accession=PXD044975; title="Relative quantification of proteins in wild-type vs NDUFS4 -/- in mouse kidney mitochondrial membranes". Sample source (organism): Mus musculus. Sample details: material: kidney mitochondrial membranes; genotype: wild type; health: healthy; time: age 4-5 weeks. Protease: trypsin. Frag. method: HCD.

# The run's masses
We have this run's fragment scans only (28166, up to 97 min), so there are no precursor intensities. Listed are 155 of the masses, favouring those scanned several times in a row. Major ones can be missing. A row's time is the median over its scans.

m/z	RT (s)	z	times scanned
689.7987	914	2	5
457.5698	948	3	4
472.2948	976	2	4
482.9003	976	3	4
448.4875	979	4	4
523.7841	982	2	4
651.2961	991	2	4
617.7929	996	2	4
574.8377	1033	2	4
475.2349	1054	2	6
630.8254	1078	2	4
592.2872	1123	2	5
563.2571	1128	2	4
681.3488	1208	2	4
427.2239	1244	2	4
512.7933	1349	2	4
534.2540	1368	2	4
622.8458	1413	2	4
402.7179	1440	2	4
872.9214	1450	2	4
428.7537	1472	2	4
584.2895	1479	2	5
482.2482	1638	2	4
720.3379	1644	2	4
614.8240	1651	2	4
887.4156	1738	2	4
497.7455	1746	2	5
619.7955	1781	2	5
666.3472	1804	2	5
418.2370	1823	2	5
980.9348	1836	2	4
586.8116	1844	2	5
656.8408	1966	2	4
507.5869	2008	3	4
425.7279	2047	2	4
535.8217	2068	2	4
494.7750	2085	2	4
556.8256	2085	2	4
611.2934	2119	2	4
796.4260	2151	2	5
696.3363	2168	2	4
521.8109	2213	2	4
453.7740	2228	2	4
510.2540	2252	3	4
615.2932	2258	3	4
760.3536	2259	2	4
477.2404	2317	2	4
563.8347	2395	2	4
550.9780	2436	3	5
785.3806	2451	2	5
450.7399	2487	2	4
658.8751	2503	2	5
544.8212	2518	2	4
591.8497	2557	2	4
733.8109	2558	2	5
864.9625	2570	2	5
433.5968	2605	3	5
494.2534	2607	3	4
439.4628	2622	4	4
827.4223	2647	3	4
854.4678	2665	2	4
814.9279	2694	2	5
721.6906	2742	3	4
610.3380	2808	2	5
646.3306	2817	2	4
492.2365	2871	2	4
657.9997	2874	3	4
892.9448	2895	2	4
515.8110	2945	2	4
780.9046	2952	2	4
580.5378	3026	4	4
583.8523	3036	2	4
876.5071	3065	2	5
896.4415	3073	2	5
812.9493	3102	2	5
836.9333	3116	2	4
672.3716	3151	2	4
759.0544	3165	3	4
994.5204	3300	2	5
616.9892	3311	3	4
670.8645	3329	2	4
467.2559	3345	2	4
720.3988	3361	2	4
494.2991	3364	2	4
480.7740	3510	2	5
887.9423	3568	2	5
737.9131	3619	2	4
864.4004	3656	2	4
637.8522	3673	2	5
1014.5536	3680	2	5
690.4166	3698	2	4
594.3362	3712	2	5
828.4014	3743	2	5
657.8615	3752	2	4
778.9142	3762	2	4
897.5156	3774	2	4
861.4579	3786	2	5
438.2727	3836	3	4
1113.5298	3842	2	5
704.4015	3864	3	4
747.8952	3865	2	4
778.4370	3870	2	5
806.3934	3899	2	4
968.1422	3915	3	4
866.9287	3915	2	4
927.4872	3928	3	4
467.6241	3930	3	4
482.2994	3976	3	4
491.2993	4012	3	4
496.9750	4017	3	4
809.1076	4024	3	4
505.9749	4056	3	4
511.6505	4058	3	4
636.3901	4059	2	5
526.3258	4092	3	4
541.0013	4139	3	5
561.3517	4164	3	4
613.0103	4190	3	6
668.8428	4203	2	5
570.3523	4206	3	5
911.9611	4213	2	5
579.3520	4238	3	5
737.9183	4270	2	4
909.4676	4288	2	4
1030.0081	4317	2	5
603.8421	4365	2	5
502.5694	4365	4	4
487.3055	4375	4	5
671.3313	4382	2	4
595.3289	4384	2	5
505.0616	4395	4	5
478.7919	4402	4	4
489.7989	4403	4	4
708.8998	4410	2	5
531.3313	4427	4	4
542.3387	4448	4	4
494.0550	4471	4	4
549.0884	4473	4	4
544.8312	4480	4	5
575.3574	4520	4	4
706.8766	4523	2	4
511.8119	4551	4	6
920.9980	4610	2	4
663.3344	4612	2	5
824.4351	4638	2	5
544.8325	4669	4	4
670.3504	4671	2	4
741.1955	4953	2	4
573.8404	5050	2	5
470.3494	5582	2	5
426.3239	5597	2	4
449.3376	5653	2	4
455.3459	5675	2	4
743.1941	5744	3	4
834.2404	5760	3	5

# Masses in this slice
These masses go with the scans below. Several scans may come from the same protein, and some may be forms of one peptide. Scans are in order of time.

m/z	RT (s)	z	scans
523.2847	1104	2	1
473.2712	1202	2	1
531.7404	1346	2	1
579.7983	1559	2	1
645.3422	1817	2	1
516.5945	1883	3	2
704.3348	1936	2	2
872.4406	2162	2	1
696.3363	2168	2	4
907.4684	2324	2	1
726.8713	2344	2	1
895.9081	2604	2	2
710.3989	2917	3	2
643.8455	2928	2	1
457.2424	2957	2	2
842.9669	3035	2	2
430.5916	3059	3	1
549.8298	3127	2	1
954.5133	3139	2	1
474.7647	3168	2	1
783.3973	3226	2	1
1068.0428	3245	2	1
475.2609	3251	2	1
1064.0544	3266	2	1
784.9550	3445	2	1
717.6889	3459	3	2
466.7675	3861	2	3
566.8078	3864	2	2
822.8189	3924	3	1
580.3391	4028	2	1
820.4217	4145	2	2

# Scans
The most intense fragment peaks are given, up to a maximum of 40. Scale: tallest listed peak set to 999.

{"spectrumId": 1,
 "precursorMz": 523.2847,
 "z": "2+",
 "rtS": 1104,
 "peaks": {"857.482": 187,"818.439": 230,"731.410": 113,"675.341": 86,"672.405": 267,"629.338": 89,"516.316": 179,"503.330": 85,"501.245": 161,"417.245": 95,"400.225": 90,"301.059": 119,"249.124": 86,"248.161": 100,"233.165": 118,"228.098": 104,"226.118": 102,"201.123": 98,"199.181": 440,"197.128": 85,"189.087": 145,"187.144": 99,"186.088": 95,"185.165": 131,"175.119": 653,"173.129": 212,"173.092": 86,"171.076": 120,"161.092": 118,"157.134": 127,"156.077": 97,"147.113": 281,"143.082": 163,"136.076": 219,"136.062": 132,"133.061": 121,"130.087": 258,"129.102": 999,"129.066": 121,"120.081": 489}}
What each peak is:
y1: 175.119
y6: 672.405
y8: 857.482
y4: 516.316
b2: 189.087
b2-H2O: 171.076
a2: 161.092
b3-H2O: 228.098
y3: 417.245
y3-NH3: 400.225
Possible peptides:
- STGQGVVLER (very high)
Source protein: NADH dehydrogenase [ubiquinone] 1 alpha subcomplex subunit 10, mitochondrial (Ndufa10, Q99LC3)

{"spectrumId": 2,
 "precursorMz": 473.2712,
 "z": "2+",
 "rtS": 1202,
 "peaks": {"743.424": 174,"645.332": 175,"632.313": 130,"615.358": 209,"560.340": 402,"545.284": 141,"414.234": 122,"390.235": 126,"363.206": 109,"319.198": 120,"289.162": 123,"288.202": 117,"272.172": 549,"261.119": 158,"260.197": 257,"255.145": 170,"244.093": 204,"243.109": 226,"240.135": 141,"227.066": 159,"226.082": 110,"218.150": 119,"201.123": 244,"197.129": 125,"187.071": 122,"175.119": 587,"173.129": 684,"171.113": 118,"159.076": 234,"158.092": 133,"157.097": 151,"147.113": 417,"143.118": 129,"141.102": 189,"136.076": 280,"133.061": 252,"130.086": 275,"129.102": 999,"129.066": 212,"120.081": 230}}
What each peak is:
y1-H2O: 129.102
y1: 147.113
y6: 560.340
y1-NH3: 130.086
y2-NH3: 201.123
b2: 129.066
y4: 390.235
y3: 319.198
y2: 218.150
Possible peptides:
- GASGLGLATAK (very high)
Source protein: a variant or close relative of 3-hydroxyacyl-CoA dehydrogenase type-2 (Hsd17b10, O08756)

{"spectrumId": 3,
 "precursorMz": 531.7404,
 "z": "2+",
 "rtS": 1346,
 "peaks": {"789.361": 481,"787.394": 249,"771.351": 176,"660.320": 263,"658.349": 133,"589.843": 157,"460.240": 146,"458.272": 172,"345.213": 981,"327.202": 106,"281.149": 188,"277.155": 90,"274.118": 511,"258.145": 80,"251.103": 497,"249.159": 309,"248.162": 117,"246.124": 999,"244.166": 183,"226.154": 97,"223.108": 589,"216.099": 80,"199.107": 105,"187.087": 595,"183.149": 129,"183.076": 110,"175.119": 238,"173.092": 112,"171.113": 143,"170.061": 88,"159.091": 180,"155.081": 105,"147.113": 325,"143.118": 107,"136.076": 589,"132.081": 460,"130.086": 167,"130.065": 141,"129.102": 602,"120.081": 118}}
What each peak is:
a2: 246.124
y3: 345.213
y1-H2O: 129.102
b2: 274.118
y7: 789.361
y1: 147.113
y6: 660.320
imm W: 159.091
y7-H2O: 771.351
y1-NH3: 130.086
y4: 460.240
int(PT-CO): 171.113
y2: 248.162
y3-H2O: 327.202
int(PT): 199.107
Possible peptides:
- SWEAEDPTK (very high)
Source protein: NADH dehydrogenase [ubiquinone] 1 alpha subcomplex subunit 10, mitochondrial (Ndufa10, Q99LC3)

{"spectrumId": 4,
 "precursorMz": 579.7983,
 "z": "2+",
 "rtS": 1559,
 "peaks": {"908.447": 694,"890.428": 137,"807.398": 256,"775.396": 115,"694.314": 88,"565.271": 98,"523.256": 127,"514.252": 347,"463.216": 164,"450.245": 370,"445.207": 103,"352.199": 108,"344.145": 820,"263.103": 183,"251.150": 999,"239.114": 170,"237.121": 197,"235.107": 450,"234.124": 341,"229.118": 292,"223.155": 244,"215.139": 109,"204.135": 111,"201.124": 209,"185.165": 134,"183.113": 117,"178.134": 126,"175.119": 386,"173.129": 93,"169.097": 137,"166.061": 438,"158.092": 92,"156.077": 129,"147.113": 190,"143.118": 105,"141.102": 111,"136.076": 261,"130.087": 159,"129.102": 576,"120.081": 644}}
What each peak is:
b2: 251.150
y7: 908.447
imm F: 120.081
int(DF-CO): 235.107
y1: 175.119
y3: 450.245
y8-H2O++: 514.252
y6: 807.398
a2: 223.155
int(DF): 263.103
int(HT): 239.114
y7-H2O: 890.428
y8++: 523.256
int(TL): 215.139
b3: 352.199
y4: 565.271
y1-NH3: 158.092
y5: 694.314
Possible peptides:
- IHTLEDFQR (very high)
Source protein: 3-hydroxyacyl-CoA dehydrogenase type-2 (Hsd17b10, O08756)

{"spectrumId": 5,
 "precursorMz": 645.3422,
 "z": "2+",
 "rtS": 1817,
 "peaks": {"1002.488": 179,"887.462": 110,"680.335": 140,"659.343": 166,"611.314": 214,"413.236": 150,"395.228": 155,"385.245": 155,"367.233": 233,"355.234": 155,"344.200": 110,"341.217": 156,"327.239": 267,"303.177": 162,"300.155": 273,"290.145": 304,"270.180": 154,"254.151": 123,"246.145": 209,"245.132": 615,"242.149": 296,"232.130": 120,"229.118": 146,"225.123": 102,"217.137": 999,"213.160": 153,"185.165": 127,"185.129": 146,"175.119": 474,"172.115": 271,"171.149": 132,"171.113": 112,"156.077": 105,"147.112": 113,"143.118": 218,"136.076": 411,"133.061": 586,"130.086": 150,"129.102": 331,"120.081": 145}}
What each peak is:
a2: 217.137
b2: 245.132
y1: 133.061
y2: 246.145
int(LVQ): 341.217
y2-NH3: 229.118
b3: 344.200
Possible peptides:
- MLVQDKTEVLN (low)
Source protein: NADH dehydrogenase [ubiquinone] 1 alpha subcomplex subunit 10, mitochondrial (Ndufa10, Q99LC3), if the peptide is right

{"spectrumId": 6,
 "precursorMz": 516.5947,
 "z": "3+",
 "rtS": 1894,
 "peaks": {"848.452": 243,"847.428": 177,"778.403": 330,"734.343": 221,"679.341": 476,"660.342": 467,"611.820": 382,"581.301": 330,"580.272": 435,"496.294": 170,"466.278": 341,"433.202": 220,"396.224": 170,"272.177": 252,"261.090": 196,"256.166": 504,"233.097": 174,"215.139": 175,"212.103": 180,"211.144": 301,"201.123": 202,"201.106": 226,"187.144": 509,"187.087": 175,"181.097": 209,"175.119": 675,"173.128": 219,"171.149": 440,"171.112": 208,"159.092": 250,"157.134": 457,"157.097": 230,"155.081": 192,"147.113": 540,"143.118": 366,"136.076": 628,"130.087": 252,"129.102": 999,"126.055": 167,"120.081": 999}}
What each peak is:
y1: 175.119
imm Y: 136.076
y12++: 660.342
y11++: 611.820
y3: 466.278
y4: 581.301
y7: 848.452
a2: 201.106
int(PGG): 212.103
y6++: 396.224
Possible peptides:
- MPPPGGYGPIDYKR (very high)
Source protein: NADH dehydrogenase [ubiquinone] 1 alpha subcomplex subunit 13 (Ndufa13, Q9ERS2)

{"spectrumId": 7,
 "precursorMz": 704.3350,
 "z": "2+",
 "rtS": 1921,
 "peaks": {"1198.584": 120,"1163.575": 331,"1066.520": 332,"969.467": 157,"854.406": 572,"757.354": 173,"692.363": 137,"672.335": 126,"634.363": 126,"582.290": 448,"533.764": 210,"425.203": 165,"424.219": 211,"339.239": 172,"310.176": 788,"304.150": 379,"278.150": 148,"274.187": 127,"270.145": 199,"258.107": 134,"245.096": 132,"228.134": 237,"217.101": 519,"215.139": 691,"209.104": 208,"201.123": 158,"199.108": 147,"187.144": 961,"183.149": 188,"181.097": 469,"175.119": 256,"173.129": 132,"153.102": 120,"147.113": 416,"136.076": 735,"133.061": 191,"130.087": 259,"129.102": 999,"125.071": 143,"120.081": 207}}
What each peak is:
y1-H2O: 129.102
y2: 310.176
imm Y: 136.076
a2: 217.101
b2-CH4SO: 181.097
y11++: 582.290
y1: 147.113
y10: 1066.520
y11: 1163.575
y1-NH3: 130.087
y10++: 533.764
y3: 425.203
y9: 969.467
b3-CH4SO: 278.150
y6: 692.363
b2: 245.096
parent-CH4SO++: 672.335
Possible peptides:
- M[+15.9949]PPPGGYGPIDYK (very high)
Source protein: NADH dehydrogenase [ubiquinone] 1 alpha subcomplex subunit 13 (Ndufa13, Q9ERS2)

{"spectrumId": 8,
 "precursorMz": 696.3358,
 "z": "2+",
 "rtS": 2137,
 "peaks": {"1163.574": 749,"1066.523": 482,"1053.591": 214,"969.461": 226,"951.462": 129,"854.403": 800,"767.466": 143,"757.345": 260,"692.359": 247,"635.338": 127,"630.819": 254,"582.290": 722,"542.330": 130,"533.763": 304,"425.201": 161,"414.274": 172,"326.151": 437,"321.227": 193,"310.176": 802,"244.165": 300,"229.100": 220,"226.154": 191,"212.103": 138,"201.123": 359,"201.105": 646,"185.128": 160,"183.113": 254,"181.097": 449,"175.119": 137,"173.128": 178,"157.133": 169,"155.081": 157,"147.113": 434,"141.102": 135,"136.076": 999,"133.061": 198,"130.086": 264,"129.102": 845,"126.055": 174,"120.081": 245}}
Against scan 7, this peptide measures about 16.00 Da lighter. Recurring here: that scan's y2, y3, y6, y9, y10, y10++, y11 and y11++. Moved by the same mass: scan 7's b2 to 229.100.
What each peak is:
imm Y: 136.076
y1-H2O: 129.102
y2: 310.176
y11: 1163.574
y11++: 582.290
a2: 201.105
y10: 1066.523
b3: 326.151
y1: 147.113
y10++: 533.763
y1-NH3: 130.086
y12++: 630.819
y6: 692.359
y9: 969.461
b2: 229.100
y3: 425.201
int(PG): 155.081
int(PGG): 212.103
y9-H2O: 951.462
y5: 635.338
Possible peptides:
- MPPPGGYGPIDYK (very high)
Source protein: NADH dehydrogenase [ubiquinone] 1 alpha subcomplex subunit 13 (Ndufa13, Q9ERS2)

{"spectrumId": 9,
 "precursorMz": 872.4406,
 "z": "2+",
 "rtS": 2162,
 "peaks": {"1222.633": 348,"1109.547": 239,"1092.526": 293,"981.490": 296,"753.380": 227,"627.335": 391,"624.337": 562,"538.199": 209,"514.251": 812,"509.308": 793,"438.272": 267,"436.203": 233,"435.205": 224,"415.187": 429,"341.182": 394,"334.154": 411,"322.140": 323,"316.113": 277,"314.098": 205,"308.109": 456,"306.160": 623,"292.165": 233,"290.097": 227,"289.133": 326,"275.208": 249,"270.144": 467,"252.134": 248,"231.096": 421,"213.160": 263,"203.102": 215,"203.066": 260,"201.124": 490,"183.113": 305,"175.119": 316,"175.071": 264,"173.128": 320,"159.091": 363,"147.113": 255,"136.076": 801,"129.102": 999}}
What each peak is:
y1-H2O: 129.102
imm Y: 136.076
y4: 509.308
y5: 624.337
b2: 201.124
b3-H2O: 270.144
b4-H2O: 341.182
y10: 1222.633
int(SAY): 322.140
a2: 173.128
b2-H2O: 183.113
y8: 981.490
y9-NH3: 1092.526
int(EN[+0.9840]A): 316.113
y3: 438.272
y1: 147.113
y2: 275.208
y9: 1109.547
int(YK): 292.165
y6: 753.380
Possible peptides:
- VTSAYLQDIEN[+0.9840]AYKK (very high)
Source protein: NADH dehydrogenase [ubiquinone] 1 alpha subcomplex subunit 10, mitochondrial (Ndufa10, Q99LC3)

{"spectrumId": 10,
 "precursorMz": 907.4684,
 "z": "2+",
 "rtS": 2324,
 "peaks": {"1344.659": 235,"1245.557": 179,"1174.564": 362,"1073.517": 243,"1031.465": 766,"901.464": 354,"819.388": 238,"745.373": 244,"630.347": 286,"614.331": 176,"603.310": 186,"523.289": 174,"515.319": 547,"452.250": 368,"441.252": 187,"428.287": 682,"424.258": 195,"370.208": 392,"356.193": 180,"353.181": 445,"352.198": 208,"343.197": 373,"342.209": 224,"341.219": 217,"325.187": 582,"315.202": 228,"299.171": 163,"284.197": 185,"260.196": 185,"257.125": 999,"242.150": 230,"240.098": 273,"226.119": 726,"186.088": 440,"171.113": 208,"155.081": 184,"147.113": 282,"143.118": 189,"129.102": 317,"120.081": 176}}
What each peak is:
y10: 1031.465
b3-H2O: 226.119
b4-H2O: 325.187
b4: 343.197
y1-H2O: 129.102
y1: 147.113
y8: 819.388
a4: 315.202
y6: 603.310
int(AVL): 284.197
b2-H2O: 155.081
y12: 1245.557
Possible peptides:
- ATAVLLDVPDSEGEAQAK (high)
Source protein: a variant or close relative of 3-hydroxyacyl-CoA dehydrogenase type-2 (Hsd17b10, O08756)

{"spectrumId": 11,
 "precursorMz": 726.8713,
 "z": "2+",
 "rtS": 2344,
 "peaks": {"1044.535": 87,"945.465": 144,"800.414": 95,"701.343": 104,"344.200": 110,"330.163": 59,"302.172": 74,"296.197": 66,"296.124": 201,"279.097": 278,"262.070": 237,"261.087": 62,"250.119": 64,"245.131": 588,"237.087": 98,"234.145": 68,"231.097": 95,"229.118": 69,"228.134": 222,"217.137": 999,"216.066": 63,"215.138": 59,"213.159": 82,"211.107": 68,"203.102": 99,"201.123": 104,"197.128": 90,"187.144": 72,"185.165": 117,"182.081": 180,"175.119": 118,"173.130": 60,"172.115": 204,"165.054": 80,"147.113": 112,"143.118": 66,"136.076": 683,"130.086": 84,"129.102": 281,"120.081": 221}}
What each peak is:
a2: 217.137
imm Y: 136.076
b2: 245.131
y2-NH3: 279.097
int(VQ): 228.134
y2: 296.124
y1: 182.081
b8: 945.465
int(LV-CO): 185.165
b3: 344.200
int(EV-CO): 201.123
int(TE-CO): 203.102
int(TE): 231.097
b9: 1044.535
int(LV): 213.159
int(EV): 229.118
int(EV-H2O): 211.107
int(TEV): 330.163
Possible peptides:
- MLVQDKTEVLNY (very high)
Source protein: NADH dehydrogenase [ubiquinone] 1 alpha subcomplex subunit 10, mitochondrial (Ndufa10, Q99LC3)

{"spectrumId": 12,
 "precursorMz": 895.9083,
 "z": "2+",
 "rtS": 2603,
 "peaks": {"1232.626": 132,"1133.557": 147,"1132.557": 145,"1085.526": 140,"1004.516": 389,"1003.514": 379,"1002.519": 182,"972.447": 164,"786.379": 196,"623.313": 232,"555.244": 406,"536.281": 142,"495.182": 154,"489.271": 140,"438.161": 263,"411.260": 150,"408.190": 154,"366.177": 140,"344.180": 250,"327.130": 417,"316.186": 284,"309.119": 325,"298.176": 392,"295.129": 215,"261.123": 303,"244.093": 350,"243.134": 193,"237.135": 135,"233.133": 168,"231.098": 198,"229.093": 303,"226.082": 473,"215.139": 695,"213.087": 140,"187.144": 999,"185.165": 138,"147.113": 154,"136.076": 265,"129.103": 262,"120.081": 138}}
What each peak is: no ion series assigned
Possible peptides: no confident match

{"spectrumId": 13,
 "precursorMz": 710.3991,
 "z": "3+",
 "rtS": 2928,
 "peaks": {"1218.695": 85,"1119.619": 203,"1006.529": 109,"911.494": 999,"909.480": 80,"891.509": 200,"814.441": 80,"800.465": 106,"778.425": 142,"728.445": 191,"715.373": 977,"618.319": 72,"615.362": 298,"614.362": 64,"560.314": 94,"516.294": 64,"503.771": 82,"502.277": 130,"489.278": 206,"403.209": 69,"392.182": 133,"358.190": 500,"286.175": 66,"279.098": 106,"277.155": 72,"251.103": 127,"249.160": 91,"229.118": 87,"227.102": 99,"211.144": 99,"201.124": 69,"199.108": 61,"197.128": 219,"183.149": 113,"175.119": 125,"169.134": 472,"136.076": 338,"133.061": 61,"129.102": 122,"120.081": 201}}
What each peak is:
y8: 911.494
y6: 715.373
y6++: 358.190
int(VP-CO): 169.134
imm Y: 136.076
b6: 615.362
int(VP): 197.128
y4: 489.278
b10: 1119.619
b8: 891.509
b7: 728.445
int(YID): 392.182
int(PPHAV): 502.277
y1: 175.119
a2: 183.149
int(PE): 227.102
b2: 211.144
b10++: 560.314
int(IY-CO): 249.160
int(ID): 229.118
b11: 1218.695
y7: 814.441
int(IY): 277.155
y5: 618.319
int(PPHA): 403.209
int(ID-CO): 201.124
b5: 516.294
int(PE-CO): 199.108
Possible peptides:
- LPPHAVIYIDVPVPEVQSR (very high)
Source protein: NADH dehydrogenase [ubiquinone] 1 alpha subcomplex subunit 10, mitochondrial (Ndufa10, Q99LC3)

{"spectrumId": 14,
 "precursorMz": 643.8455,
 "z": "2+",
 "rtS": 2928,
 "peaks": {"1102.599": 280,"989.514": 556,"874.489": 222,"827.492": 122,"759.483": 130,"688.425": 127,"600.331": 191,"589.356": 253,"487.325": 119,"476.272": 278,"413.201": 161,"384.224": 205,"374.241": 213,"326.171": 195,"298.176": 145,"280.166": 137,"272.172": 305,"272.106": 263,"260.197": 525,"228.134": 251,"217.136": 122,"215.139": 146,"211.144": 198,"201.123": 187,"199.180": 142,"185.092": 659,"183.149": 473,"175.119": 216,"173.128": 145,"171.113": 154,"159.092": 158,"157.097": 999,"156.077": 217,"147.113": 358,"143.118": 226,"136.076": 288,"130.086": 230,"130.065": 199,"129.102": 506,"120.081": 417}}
What each peak is:
a2: 157.097
b2: 185.092
y9: 989.514
y2: 260.197
y1-H2O: 129.102
int(PL-CO): 183.149
y1: 147.113
y10: 1102.599
y4: 476.272
y5: 589.356
y1-NH3: 130.086
int(AV-CO): 143.118
y8: 874.489
int(PL): 211.144
int(PLD): 326.171
y11++: 600.331
int(LS): 201.123
b4: 413.201
int(AV): 171.113
int(LS-CO): 173.128
b3: 298.176
b3-H2O: 280.166
y6: 688.425
Possible peptides:
- SPLDDAVLSELK (very high)
Source protein: ATP synthase peripheral stalk subunit OSCP, mitochondrial (Atp5po, Q9DB20)

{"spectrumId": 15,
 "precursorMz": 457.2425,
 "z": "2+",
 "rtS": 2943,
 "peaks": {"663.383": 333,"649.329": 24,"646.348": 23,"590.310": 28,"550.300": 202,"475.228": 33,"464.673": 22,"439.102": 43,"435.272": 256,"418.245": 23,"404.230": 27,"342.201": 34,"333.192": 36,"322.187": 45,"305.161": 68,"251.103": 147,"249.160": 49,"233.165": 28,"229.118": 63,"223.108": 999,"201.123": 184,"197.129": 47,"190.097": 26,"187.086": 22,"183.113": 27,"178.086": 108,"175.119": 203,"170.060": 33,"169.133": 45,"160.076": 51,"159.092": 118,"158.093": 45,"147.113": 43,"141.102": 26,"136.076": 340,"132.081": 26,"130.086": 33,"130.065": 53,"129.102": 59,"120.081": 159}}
What each peak is:
a2: 223.108
imm Y: 136.076
y5: 663.383
y3: 435.272
y1: 175.119
y4: 550.300
int(LD-CO): 201.123
imm F: 120.081
b2: 251.103
y2-NH3: 305.161
int(LD): 229.118
y2: 322.187
y1-NH3: 158.093
int(LDL): 342.201
y3-NH3: 418.245
Possible peptides:
- SYLDLFR (very high)
Source protein: Solute carrier family 22 member 7 (Slc22a7, Q91WU2)

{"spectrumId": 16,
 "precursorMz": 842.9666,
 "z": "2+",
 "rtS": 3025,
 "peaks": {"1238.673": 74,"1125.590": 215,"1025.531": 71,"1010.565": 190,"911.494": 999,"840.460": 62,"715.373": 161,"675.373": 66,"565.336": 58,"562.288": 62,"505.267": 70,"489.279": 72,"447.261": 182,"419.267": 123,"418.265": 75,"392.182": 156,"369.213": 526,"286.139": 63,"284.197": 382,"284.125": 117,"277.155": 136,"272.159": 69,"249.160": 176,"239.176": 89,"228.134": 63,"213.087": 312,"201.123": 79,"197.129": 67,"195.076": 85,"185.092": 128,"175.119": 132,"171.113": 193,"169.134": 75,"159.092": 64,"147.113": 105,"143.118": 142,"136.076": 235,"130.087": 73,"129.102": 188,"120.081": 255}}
Against scan 13, the neutral mass is about 444.26 Da lighter. The peaks in common include that scan's y1, y4, y6 and y8. Shifted by that mass: that scan's b7 to 284.197 (b3 here), b8 to 447.261 (b4 here), b10 to 675.373 (b6 here).
What each peak is:
y8: 911.494
b3: 284.197
imm Y: 136.076
y10: 1125.590
b2: 171.113
y9: 1010.565
b4: 447.261
int(IY-CO): 249.160
y6: 715.373
int(YID): 392.182
a2: 143.118
int(IY): 277.155
y1: 175.119
a4: 419.267
int(VP-CO): 169.134
y11: 1238.673
y4: 489.279
int(IYID): 505.267
int(VP): 197.129
b6: 675.373
int(VQ): 228.134
Possible peptides:
- AVIYIDVPVPEVQSR (very high)
Source protein: NADH dehydrogenase [ubiquinone] 1 alpha subcomplex subunit 10, mitochondrial (Ndufa10, Q99LC3)

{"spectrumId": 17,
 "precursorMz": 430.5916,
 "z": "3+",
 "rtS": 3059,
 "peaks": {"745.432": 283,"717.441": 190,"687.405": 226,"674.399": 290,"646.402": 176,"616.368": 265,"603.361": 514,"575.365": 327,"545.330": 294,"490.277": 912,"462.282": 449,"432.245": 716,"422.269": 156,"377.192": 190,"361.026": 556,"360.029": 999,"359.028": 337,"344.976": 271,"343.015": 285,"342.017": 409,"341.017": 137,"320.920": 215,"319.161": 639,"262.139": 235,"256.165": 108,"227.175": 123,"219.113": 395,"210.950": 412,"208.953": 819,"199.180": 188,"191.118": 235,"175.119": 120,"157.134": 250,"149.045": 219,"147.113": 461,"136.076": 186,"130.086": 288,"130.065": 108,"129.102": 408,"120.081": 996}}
What each peak is:
b4: 490.277
y4: 432.245
y3: 319.161
b5: 603.361
y1: 147.113
a4: 462.282
y1-H2O: 129.102
a5: 575.365
y5: 545.330
b6: 674.399
y1-NH3: 130.086
b7: 745.432
y6: 616.368
y2: 262.139
y7: 687.405
b3: 377.192
a7: 717.441
imm Y: 136.076
a6: 646.402
int(LAA): 256.165
Possible peptides:
- RYGLLAAILGDK (very high)
Source protein: NADH dehydrogenase [ubiquinone] 1 alpha subcomplex subunit 10, mitochondrial (Ndufa10, Q99LC3)

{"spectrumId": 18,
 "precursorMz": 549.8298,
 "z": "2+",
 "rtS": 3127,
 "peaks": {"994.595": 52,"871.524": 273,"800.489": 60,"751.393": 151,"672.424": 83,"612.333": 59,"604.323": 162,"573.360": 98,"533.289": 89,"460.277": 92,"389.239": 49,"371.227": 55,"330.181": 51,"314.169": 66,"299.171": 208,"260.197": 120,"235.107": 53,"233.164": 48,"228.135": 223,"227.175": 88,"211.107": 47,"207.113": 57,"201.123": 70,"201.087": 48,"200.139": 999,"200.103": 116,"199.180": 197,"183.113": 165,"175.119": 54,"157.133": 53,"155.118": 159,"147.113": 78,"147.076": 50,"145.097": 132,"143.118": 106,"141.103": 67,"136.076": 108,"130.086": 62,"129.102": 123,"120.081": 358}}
What each peak is:
a2: 200.139
y8: 871.524
b2: 228.135
b3: 299.171
y1-H2O: 129.102
y2: 260.197
int(AQ): 200.103
y5: 573.360
y4: 460.277
y6: 672.424
y1: 147.113
int(LAE): 314.169
y1-NH3: 130.086
y7: 800.489
y3-H2O: 371.227
y3: 389.239
int(AE): 201.087
b2-NH3: 211.107
Possible peptides:
- NIAQVLAELK (very high)
Source protein: AP-2 complex subunit beta (Ap2b1, Q9DBG3) (or a close relative)

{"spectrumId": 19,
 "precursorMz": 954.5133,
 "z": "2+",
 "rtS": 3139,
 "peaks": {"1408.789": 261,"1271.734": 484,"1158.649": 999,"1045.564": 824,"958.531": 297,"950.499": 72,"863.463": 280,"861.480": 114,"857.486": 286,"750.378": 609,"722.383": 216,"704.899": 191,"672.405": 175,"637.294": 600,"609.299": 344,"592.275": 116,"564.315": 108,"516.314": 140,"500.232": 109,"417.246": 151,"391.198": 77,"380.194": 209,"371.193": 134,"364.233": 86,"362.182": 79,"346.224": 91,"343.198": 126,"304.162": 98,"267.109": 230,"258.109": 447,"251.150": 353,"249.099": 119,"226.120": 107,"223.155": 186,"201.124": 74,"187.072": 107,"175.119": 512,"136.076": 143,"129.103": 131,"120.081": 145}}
Against scan 1, the neutral mass is about 862.46 Da heavier. Recurring here: scan 1's y1, y3, y4, y6 and y8.
What each peak is:
y11: 1158.649
y10: 1045.564
b7: 750.378
b6: 637.294
y1: 175.119
y12: 1271.734
b3: 258.109
int(HL): 251.150
a6: 609.299
y9: 958.531
y8: 857.486
b8: 863.463
y13: 1408.789
int(EH): 267.109
a7: 722.383
int(LEH): 380.194
y13++: 704.899
int(HL-CO): 223.155
y6: 672.405
y3: 417.246
y4: 516.314
b4: 371.193
a4: 343.198
int(EH-H2O): 249.099
y16++: 861.480
b5: 500.232
b2: 187.072
y2: 304.162
int(HLL): 364.233
int(LEH-H2O): 362.182
int(LS): 201.124
b9: 950.499
Possible peptides:
- ADALEHLLSTGQGVVLER (very high)
Source protein: NADH dehydrogenase [ubiquinone] 1 alpha subcomplex subunit 10, mitochondrial (Ndufa10, Q99LC3)

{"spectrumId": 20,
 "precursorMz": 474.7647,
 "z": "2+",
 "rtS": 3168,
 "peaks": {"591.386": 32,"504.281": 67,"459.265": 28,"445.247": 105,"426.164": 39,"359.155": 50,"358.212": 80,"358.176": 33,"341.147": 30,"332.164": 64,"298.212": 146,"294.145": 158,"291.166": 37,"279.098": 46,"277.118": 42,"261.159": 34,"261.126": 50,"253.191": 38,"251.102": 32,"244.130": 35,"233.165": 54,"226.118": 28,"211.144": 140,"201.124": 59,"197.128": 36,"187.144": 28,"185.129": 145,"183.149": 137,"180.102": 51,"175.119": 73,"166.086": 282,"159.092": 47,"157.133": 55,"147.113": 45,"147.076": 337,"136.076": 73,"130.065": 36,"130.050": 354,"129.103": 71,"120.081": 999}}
What each peak is:
imm F: 120.081
y1-NH3: 130.050
y1: 147.076
y2: 294.145
b3: 298.212
b2: 185.129
int(PL): 211.144
int(PL-CO): 183.149
b4: 445.247
int(PLF): 358.212
y4: 504.281
int(ALM[+15.9949]): 332.164
a2: 157.133
int(LF-CO): 233.165
int(LM[+15.9949]): 261.126
y2-NH3: 277.118
int(LF): 261.159
int(LM[+15.9949]P): 358.176
b6-CH4SO: 591.386
Possible peptides:
- IALM[+15.9949]PLFQ (very high)
Source protein: NADH dehydrogenase [ubiquinone] 1 alpha subcomplex subunit 13 (Ndufa13, Q9ERS2)

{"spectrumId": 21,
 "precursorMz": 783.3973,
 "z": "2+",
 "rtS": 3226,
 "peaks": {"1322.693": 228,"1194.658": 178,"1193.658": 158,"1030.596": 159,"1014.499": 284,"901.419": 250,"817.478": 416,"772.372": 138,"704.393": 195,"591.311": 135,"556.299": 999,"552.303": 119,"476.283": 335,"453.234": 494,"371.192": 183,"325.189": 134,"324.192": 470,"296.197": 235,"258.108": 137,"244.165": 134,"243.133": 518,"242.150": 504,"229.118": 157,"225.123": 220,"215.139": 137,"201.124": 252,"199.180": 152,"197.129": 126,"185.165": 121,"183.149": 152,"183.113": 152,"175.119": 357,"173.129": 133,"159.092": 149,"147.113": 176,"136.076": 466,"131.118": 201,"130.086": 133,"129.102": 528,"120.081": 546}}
What each peak is:
y4: 556.299
imm F: 120.081
b4: 453.234
b3: 324.192
y1: 175.119
y8: 1014.499
y7: 901.419
a3: 296.197
a2: 183.113
y6: 772.372
b5: 552.303
Possible peptides:
- [-17.0265]-QVIEVLETDPHFR (high)
Source protein: Nucleobindin-2 (Nucb2, P81117)
Probable co-eluting peptide: IQEYNVLLDTLSR (2+), giving b2 242.150, b3 371.192, y4 476.283, y5 591.311, y6 704.393, y7 817.478, y9 1030.596, y10 1193.658, y11 1322.693

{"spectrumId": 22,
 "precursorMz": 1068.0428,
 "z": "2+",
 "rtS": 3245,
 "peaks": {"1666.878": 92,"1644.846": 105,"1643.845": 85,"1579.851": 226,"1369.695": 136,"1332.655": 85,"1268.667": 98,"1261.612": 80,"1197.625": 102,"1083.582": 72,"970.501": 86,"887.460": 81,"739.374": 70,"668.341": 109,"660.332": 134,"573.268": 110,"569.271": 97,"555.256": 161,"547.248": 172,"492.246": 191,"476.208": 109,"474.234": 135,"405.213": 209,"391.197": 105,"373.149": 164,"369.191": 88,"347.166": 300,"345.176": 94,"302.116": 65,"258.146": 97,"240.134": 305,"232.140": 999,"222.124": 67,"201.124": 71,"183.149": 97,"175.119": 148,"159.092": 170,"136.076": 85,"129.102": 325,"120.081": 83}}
What each peak is:
y2: 232.140
b2-H2O: 240.134
y3: 347.166
y15-CH4SO: 1579.851
b3: 405.213
b4: 492.246
y5: 547.248
y1: 175.119
b4-H2O: 474.234
y6: 660.332
y4: 476.208
y15 isotope: 1644.846
y11-CH4SO: 1197.625
b2: 258.146
y16-CH4SO: 1666.878
b9-H2O: 970.501
y12: 1332.655
y15: 1643.845
imm F: 120.081
y8: 887.460
y11: 1261.612
b10-H2O: 1083.582
Possible peptides:
- EKFSPLTANLM[+15.9949]NLLAEN[+0.9840]GR (very high)
Source protein: ATP synthase peripheral stalk subunit OSCP, mitochondrial (Atp5po, Q9DB20)

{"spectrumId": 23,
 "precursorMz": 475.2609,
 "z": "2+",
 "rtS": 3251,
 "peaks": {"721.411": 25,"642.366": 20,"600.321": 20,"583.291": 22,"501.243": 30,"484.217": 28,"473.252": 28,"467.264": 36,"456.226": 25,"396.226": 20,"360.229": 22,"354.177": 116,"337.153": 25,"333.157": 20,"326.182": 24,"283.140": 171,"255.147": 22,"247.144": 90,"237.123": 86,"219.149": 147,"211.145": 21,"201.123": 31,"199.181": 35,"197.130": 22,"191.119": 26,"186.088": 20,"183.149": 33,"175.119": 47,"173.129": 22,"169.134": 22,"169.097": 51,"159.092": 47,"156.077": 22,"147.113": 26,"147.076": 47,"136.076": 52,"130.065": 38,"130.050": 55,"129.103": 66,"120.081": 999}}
What each peak is:
imm F: 120.081
int(PAN): 283.140
a2: 219.149
int(PANA): 354.177
b2: 247.144
y2: 237.123
int(PA): 169.097
int(LP-CO): 183.149
int(PANAF): 501.243
b3: 360.229
int(LP): 211.145
int(AN): 186.088
b6: 642.366
int(LPAN): 396.226
int(NAF): 333.157
Possible peptides:
- FVLPANAFA (very low)
Source protein: Platelet glycoprotein 4 (Cd36, Q08857), if the peptide is right

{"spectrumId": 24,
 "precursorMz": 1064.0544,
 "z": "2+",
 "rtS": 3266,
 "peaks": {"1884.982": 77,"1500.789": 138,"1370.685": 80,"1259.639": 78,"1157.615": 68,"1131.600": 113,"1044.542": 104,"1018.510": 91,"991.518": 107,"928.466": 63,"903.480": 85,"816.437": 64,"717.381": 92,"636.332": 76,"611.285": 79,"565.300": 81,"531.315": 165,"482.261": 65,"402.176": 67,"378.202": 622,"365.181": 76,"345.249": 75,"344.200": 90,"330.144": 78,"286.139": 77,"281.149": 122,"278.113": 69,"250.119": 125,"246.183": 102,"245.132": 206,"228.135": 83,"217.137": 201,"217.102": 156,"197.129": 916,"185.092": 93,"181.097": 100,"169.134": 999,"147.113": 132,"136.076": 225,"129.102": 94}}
Relative to scan 11, the neutral mass is about 674.37 Da heavier. The peaks in common include scan 11's b2, b3 and b9.
What each peak is:
y3: 378.202
imm Y: 136.076
b2: 245.132
a2: 217.137
y2: 281.149
b9: 1044.542
b3: 344.200
b11++: 636.332
b10: 1157.615
b7: 816.437
Possible peptides:
- MLVQDKTEVLNYTTIPVY (high)
Source protein: NADH dehydrogenase [ubiquinone] 1 alpha subcomplex subunit 10, mitochondrial (Ndufa10, Q99LC3)

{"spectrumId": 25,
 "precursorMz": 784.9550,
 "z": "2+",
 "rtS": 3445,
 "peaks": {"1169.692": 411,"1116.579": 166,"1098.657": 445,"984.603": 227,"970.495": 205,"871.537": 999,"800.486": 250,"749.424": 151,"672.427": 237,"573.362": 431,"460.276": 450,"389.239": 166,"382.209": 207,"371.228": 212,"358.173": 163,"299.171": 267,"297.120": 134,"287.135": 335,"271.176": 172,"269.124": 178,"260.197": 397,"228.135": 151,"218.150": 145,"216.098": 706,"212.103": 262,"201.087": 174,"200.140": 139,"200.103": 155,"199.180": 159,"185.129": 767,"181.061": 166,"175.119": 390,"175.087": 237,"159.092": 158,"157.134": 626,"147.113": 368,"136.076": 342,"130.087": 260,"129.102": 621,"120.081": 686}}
Against scan 18, the neutral mass is about 470.25 Da heavier. Shared peaks include that scan's y1, y2, y3, y4, y5, y6, y7 and y8.
What each peak is:
y8: 871.537
b2: 185.129
int(SQ): 216.098
a2: 157.134
y1-H2O: 129.102
y4: 460.276
y10: 1098.657
y5: 573.362
y11: 1169.692
y2: 260.197
y1: 147.113
int(ASQ): 287.135
int(ANI): 299.171
y1-NH3: 130.087
y7: 800.486
y6: 672.427
y9: 984.603
y3-H2O: 371.228
b4-H2O: 382.209
int(ASQ-H2O): 269.124
int(AE): 201.087
y3: 389.239
int(ASQA): 358.173
int(QA): 200.103
int(NI): 228.135
int(NI-CO): 200.140
Possible peptides:
- LASQANIAQVLAELK (very high)
Source protein: AP-2 complex subunit beta (Ap2b1, Q9DBG3) (or a close relative)

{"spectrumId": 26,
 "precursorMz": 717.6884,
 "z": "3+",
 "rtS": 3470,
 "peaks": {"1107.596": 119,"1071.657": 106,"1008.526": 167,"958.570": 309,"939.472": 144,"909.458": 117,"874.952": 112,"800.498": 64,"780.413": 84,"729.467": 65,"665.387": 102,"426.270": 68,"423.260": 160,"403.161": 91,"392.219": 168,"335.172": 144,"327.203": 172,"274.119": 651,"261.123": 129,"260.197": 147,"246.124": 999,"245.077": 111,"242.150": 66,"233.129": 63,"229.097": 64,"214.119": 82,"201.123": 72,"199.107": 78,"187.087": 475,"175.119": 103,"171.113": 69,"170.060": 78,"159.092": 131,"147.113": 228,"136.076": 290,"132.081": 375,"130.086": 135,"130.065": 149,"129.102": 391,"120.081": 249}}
What each peak is:
a2: 246.124
b2: 274.119
y1-H2O: 129.102
imm Y: 136.076
y1: 147.113
int(PTK): 327.203
y8: 1008.526
y3: 423.260
y2: 260.197
y16++: 939.472
y1-NH3: 130.086
imm W: 159.092
y9: 1107.596
y7: 909.458
y15++: 874.952
int(ED): 245.077
y5: 665.387
b3: 403.161
y6: 780.413
int(PT): 199.107
int(PT-CO): 171.113
int(PTKV): 426.270
Possible peptides:
- SWEAEDPTKVVEDIEYLK (very high)
Source protein: NADH dehydrogenase [ubiquinone] 1 alpha subcomplex subunit 10, mitochondrial (Ndufa10, Q99LC3)

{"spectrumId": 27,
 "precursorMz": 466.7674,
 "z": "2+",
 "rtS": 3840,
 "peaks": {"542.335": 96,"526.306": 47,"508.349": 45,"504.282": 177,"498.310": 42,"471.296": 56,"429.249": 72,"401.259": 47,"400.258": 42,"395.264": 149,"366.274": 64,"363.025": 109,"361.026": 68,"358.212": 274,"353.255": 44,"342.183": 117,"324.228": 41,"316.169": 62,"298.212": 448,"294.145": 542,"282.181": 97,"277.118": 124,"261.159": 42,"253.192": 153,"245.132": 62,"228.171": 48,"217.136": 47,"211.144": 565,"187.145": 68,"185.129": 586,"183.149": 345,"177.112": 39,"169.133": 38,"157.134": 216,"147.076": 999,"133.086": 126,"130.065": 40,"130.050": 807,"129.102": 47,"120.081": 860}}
Against scan 20, this peptide measures about 15.99 Da lighter. The peaks in common include that scan's b2, b3, y1, y2 and y4. Shifted by that mass: that scan's b4 to 429.249.
What each peak is:
y1: 147.076
imm F: 120.081
y1-NH3: 130.050
b2: 185.129
int(PL): 211.144
y2: 294.145
b3: 298.212
int(PL-CO): 183.149
int(PLF): 358.212
a2: 157.134
y4: 504.282
y2-NH3: 277.118
int(LMP): 342.183
b4: 429.249
int(LM): 245.132
int(ALM): 316.169
b5: 526.306
int(LM-CO): 217.136
a4: 401.259
int(LF): 261.159
a5: 498.310
Possible peptides:
- IALMPLFQ (very high)
Source protein: NADH dehydrogenase [ubiquinone] 1 alpha subcomplex subunit 13 (Ndufa13, Q9ERS2)

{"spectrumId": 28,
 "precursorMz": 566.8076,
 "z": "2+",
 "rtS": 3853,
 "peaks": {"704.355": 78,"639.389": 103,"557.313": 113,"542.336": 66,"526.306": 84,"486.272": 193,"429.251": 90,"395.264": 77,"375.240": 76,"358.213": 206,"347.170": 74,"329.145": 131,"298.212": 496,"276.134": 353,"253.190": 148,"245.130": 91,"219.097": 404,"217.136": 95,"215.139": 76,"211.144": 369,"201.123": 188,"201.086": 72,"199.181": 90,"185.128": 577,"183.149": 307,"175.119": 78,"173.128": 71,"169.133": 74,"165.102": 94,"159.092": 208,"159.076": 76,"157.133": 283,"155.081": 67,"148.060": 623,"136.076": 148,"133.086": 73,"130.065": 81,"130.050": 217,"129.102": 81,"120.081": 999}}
Against scan 27, the neutral mass is about 200.08 Da heavier. The peaks in common include that scan's b2, b3, b4 and b5. Shifted by that mass: scan 27's y4 to 704.355 (y6 here).
What each peak is:
imm F: 120.081
y1: 148.060
b2: 185.128
b3: 298.212
y2: 219.097
int(PL): 211.144
int(FQ): 276.134
int(PL-CO): 183.149
a2: 157.133
y1-H2O: 130.050
int(PLF): 358.213
int(PLFQ): 486.272
y3-H2O: 329.145
b6: 639.389
int(LM-CO): 217.136
int(LM): 245.130
b4: 429.251
b5: 526.306
y6: 704.355
int(FQA): 347.170
y2-H2O: 201.086
Possible peptides:
- IALMPLFQAE (very high)
Source protein: NADH dehydrogenase [ubiquinone] 1 alpha subcomplex subunit 13 (Ndufa13, Q9ERS2)

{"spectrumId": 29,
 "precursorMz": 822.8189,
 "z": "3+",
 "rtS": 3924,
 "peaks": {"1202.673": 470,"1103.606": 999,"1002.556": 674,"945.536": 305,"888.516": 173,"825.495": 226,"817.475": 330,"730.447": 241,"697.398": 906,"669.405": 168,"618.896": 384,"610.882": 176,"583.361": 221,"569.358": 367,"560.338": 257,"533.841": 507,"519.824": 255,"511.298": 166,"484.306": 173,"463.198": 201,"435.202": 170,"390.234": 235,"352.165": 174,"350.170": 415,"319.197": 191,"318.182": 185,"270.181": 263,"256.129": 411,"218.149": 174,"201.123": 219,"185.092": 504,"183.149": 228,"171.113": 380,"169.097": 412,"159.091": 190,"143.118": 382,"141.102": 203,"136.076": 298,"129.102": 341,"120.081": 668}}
Compared with scan 2, the neutral mass is about 1520.91 Da heavier. Recurring here: scan 2's y2, y3, y4 and y6.
What each peak is:
y13: 1103.606
b7: 697.398
y12: 1002.556
b2: 185.092
y14: 1202.673
b3: 256.129
int(AV-CO): 143.118
int(AV): 171.113
y1-H2O: 129.102
y9: 817.475
y11: 945.536
int(GLV): 270.181
y6: 560.338
y8: 730.447
y4: 390.234
b8: 825.495
b12++: 583.361
y2-NH3: 201.123
y3: 319.197
y2: 218.149
y10: 888.516
a7: 669.405
b5: 511.298
Possible peptides:
- [+42.0106]-AAAVRSVKGLVAVVTGGASGLGLATAK (very high)
Source protein: a variant or close relative of 3-hydroxyacyl-CoA dehydrogenase type-2 (Hsd17b10, O08756)

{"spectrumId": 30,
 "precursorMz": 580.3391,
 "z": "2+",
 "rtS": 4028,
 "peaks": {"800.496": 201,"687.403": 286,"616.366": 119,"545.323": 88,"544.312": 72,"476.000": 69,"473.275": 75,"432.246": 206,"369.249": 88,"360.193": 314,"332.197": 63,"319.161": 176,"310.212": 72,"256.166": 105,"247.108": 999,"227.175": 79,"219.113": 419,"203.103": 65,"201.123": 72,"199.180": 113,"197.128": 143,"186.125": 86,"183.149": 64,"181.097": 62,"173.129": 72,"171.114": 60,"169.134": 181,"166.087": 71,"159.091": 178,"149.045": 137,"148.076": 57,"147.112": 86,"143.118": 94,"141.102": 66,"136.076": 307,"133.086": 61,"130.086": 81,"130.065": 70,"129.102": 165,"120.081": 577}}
Relative to scan 17, this peptide measures about 130.09 Da lighter. Recurring here: that scan's y1, y3, y4, y6 and y7. Shifted by that mass: that scan's b3 to 247.108 (b2 here), b4 to 360.193 (b3 here), b5 to 473.275 (b4 here), b6 to 544.312 (b5 here).
What each peak is:
b2: 247.108
a2: 219.113
b3: 360.193
imm Y: 136.076
y7: 687.403
y4: 432.246
y3: 319.161
y1-H2O: 129.102
y6: 616.366
int(LL-CO): 199.180
int(LAA): 256.166
int(GL-CO): 143.118
int(LLAA): 369.249
y1: 147.112
y1-NH3: 130.086
int(LL): 227.175
b4: 473.275
b5: 544.312
a3: 332.197
int(GL): 171.114
Possible peptides:
- [+26.0157]-YGLLAAILGDK (high)
Source protein: NADH dehydrogenase [ubiquinone] 1 alpha subcomplex subunit 10, mitochondrial (Ndufa10, Q99LC3)

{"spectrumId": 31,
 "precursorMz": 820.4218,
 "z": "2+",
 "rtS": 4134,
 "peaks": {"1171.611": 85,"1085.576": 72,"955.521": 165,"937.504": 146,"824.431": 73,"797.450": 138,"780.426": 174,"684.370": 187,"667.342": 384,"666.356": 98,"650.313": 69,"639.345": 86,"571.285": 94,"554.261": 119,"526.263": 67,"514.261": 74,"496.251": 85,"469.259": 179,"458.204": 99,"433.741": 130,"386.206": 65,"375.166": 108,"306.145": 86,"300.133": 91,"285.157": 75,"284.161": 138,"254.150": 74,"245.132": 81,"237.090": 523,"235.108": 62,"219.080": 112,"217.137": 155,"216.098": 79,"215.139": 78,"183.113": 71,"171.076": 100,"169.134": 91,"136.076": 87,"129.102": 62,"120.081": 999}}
What each peak is:
imm F: 120.081
y2: 237.090
b7-NH3: 667.342
b7: 684.370
b8-NH3: 780.426
b10: 955.521
int(IM-CO): 217.137
b10-H2O: 937.504
b8: 797.450
b6-NH3: 554.261
y2-H2O: 219.080
b7-H2O: 666.356
b6: 571.285
int(SAF): 306.145
b5-H2O: 496.251
b12-H2O: 1171.611
int(IM): 245.132
int(NT): 216.098
int(TI): 215.139
b3: 285.157
b5: 514.261
b11-NH3: 1085.576
b4: 386.206
int(FS): 235.108
Possible peptides:
- LGNTQGIISAFSTIMS (very high)
Source protein: ATP synthase peripheral stalk subunit OSCP, mitochondrial (Atp5po, Q9DB20)

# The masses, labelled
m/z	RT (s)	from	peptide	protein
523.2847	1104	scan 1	STGQGVVLER	Ndufa10
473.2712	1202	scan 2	GASGLGLATAK	a variant or close relative of Hsd17b10
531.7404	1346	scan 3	SWEAEDPTK	Ndufa10
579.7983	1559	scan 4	IHTLEDFQR	Hsd17b10
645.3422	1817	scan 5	MLVQDKTEVLN (uncertain)	Ndufa10, if the peptide is right
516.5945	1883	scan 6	MPPPGGYGPIDYKR	Ndufa13
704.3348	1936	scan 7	M[+15.9949]PPPGGYGPIDYK	Ndufa13
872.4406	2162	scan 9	VTSAYLQDIEN[+0.9840]AYKK	Ndufa10
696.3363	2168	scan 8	MPPPGGYGPIDYK	Ndufa13
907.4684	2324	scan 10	ATAVLLDVPDSEGEAQAK	a variant or close relative of Hsd17b10
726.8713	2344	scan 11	MLVQDKTEVLNY	Ndufa10
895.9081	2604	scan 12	unknown	-
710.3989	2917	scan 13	LPPHAVIYIDVPVPEVQSR	Ndufa10
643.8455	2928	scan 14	SPLDDAVLSELK	Atp5po
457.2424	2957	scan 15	SYLDLFR	Slc22a7
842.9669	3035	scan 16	AVIYIDVPVPEVQSR	Ndufa10
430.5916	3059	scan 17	RYGLLAAILGDK	Ndufa10
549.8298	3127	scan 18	NIAQVLAELK	Ap2b1 (or a close relative)
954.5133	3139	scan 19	ADALEHLLSTGQGVVLER	Ndufa10
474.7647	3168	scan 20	IALM[+15.9949]PLFQ	Ndufa13
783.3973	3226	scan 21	[-17.0265]-QVIEVLETDPHFR	Nucb2
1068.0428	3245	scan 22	EKFSPLTANLM[+15.9949]NLLAEN[+0.9840]GR	Atp5po
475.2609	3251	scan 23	FVLPANAFA (only a guess)	Cd36, if the peptide is right
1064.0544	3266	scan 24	MLVQDKTEVLNYTTIPVY	Ndufa10
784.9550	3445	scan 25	LASQANIAQVLAELK	Ap2b1 (or a close relative)
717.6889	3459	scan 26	SWEAEDPTKVVEDIEYLK	Ndufa10
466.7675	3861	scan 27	IALMPLFQ	Ndufa13
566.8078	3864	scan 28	IALMPLFQAE	Ndufa13
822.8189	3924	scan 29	[+42.0106]-AAAVRSVKGLVAVVTGGASGLGLATAK	a variant or close relative of Hsd17b10
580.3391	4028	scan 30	[+26.0157]-YGLLAAILGDK	Ndufa10
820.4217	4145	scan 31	LGNTQGIISAFSTIMS	Atp5po

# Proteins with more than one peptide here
- Scans 1, 3, 9, 11, 13, 16, 17, 19, 24, 26 and 30: 11 peptides of NADH dehydrogenase [ubiquinone] 1 alpha subcomplex subunit 10, mitochondrial (Ndufa10, Q99LC3). These scans cover residues 37-48, 144-161, 199-217, 229-243, 260-277 and 296-313 of its 355 residues. Scan 5 may belong here too.
- Scans 2, 4, 10 and 29: 4 peptides of 3-hydroxyacyl-CoA dehydrogenase type-2 (Hsd17b10, O08756) or of its close relatives.
- Scans 6, 7, 8, 20, 27 and 28: 4 peptides of NADH dehydrogenase [ubiquinone] 1 alpha subcomplex subunit 13 (Ndufa13, Q9ERS2). These scans cover residues 10-23 and 69-78 of its 144 residues.
- Scans 14, 22 and 31: 3 peptides of ATP synthase peripheral stalk subunit OSCP, mitochondrial (Atp5po, Q9DB20). These scans cover residues 99-133 and 147-158 of its 213 residues.
- Scans 18 and 25: 2 peptides of AP-2 complex subunit beta (Ap2b1, Q9DBG3). These scans cover residues 345-359 of its 937 residues. Each could also come from a close relative.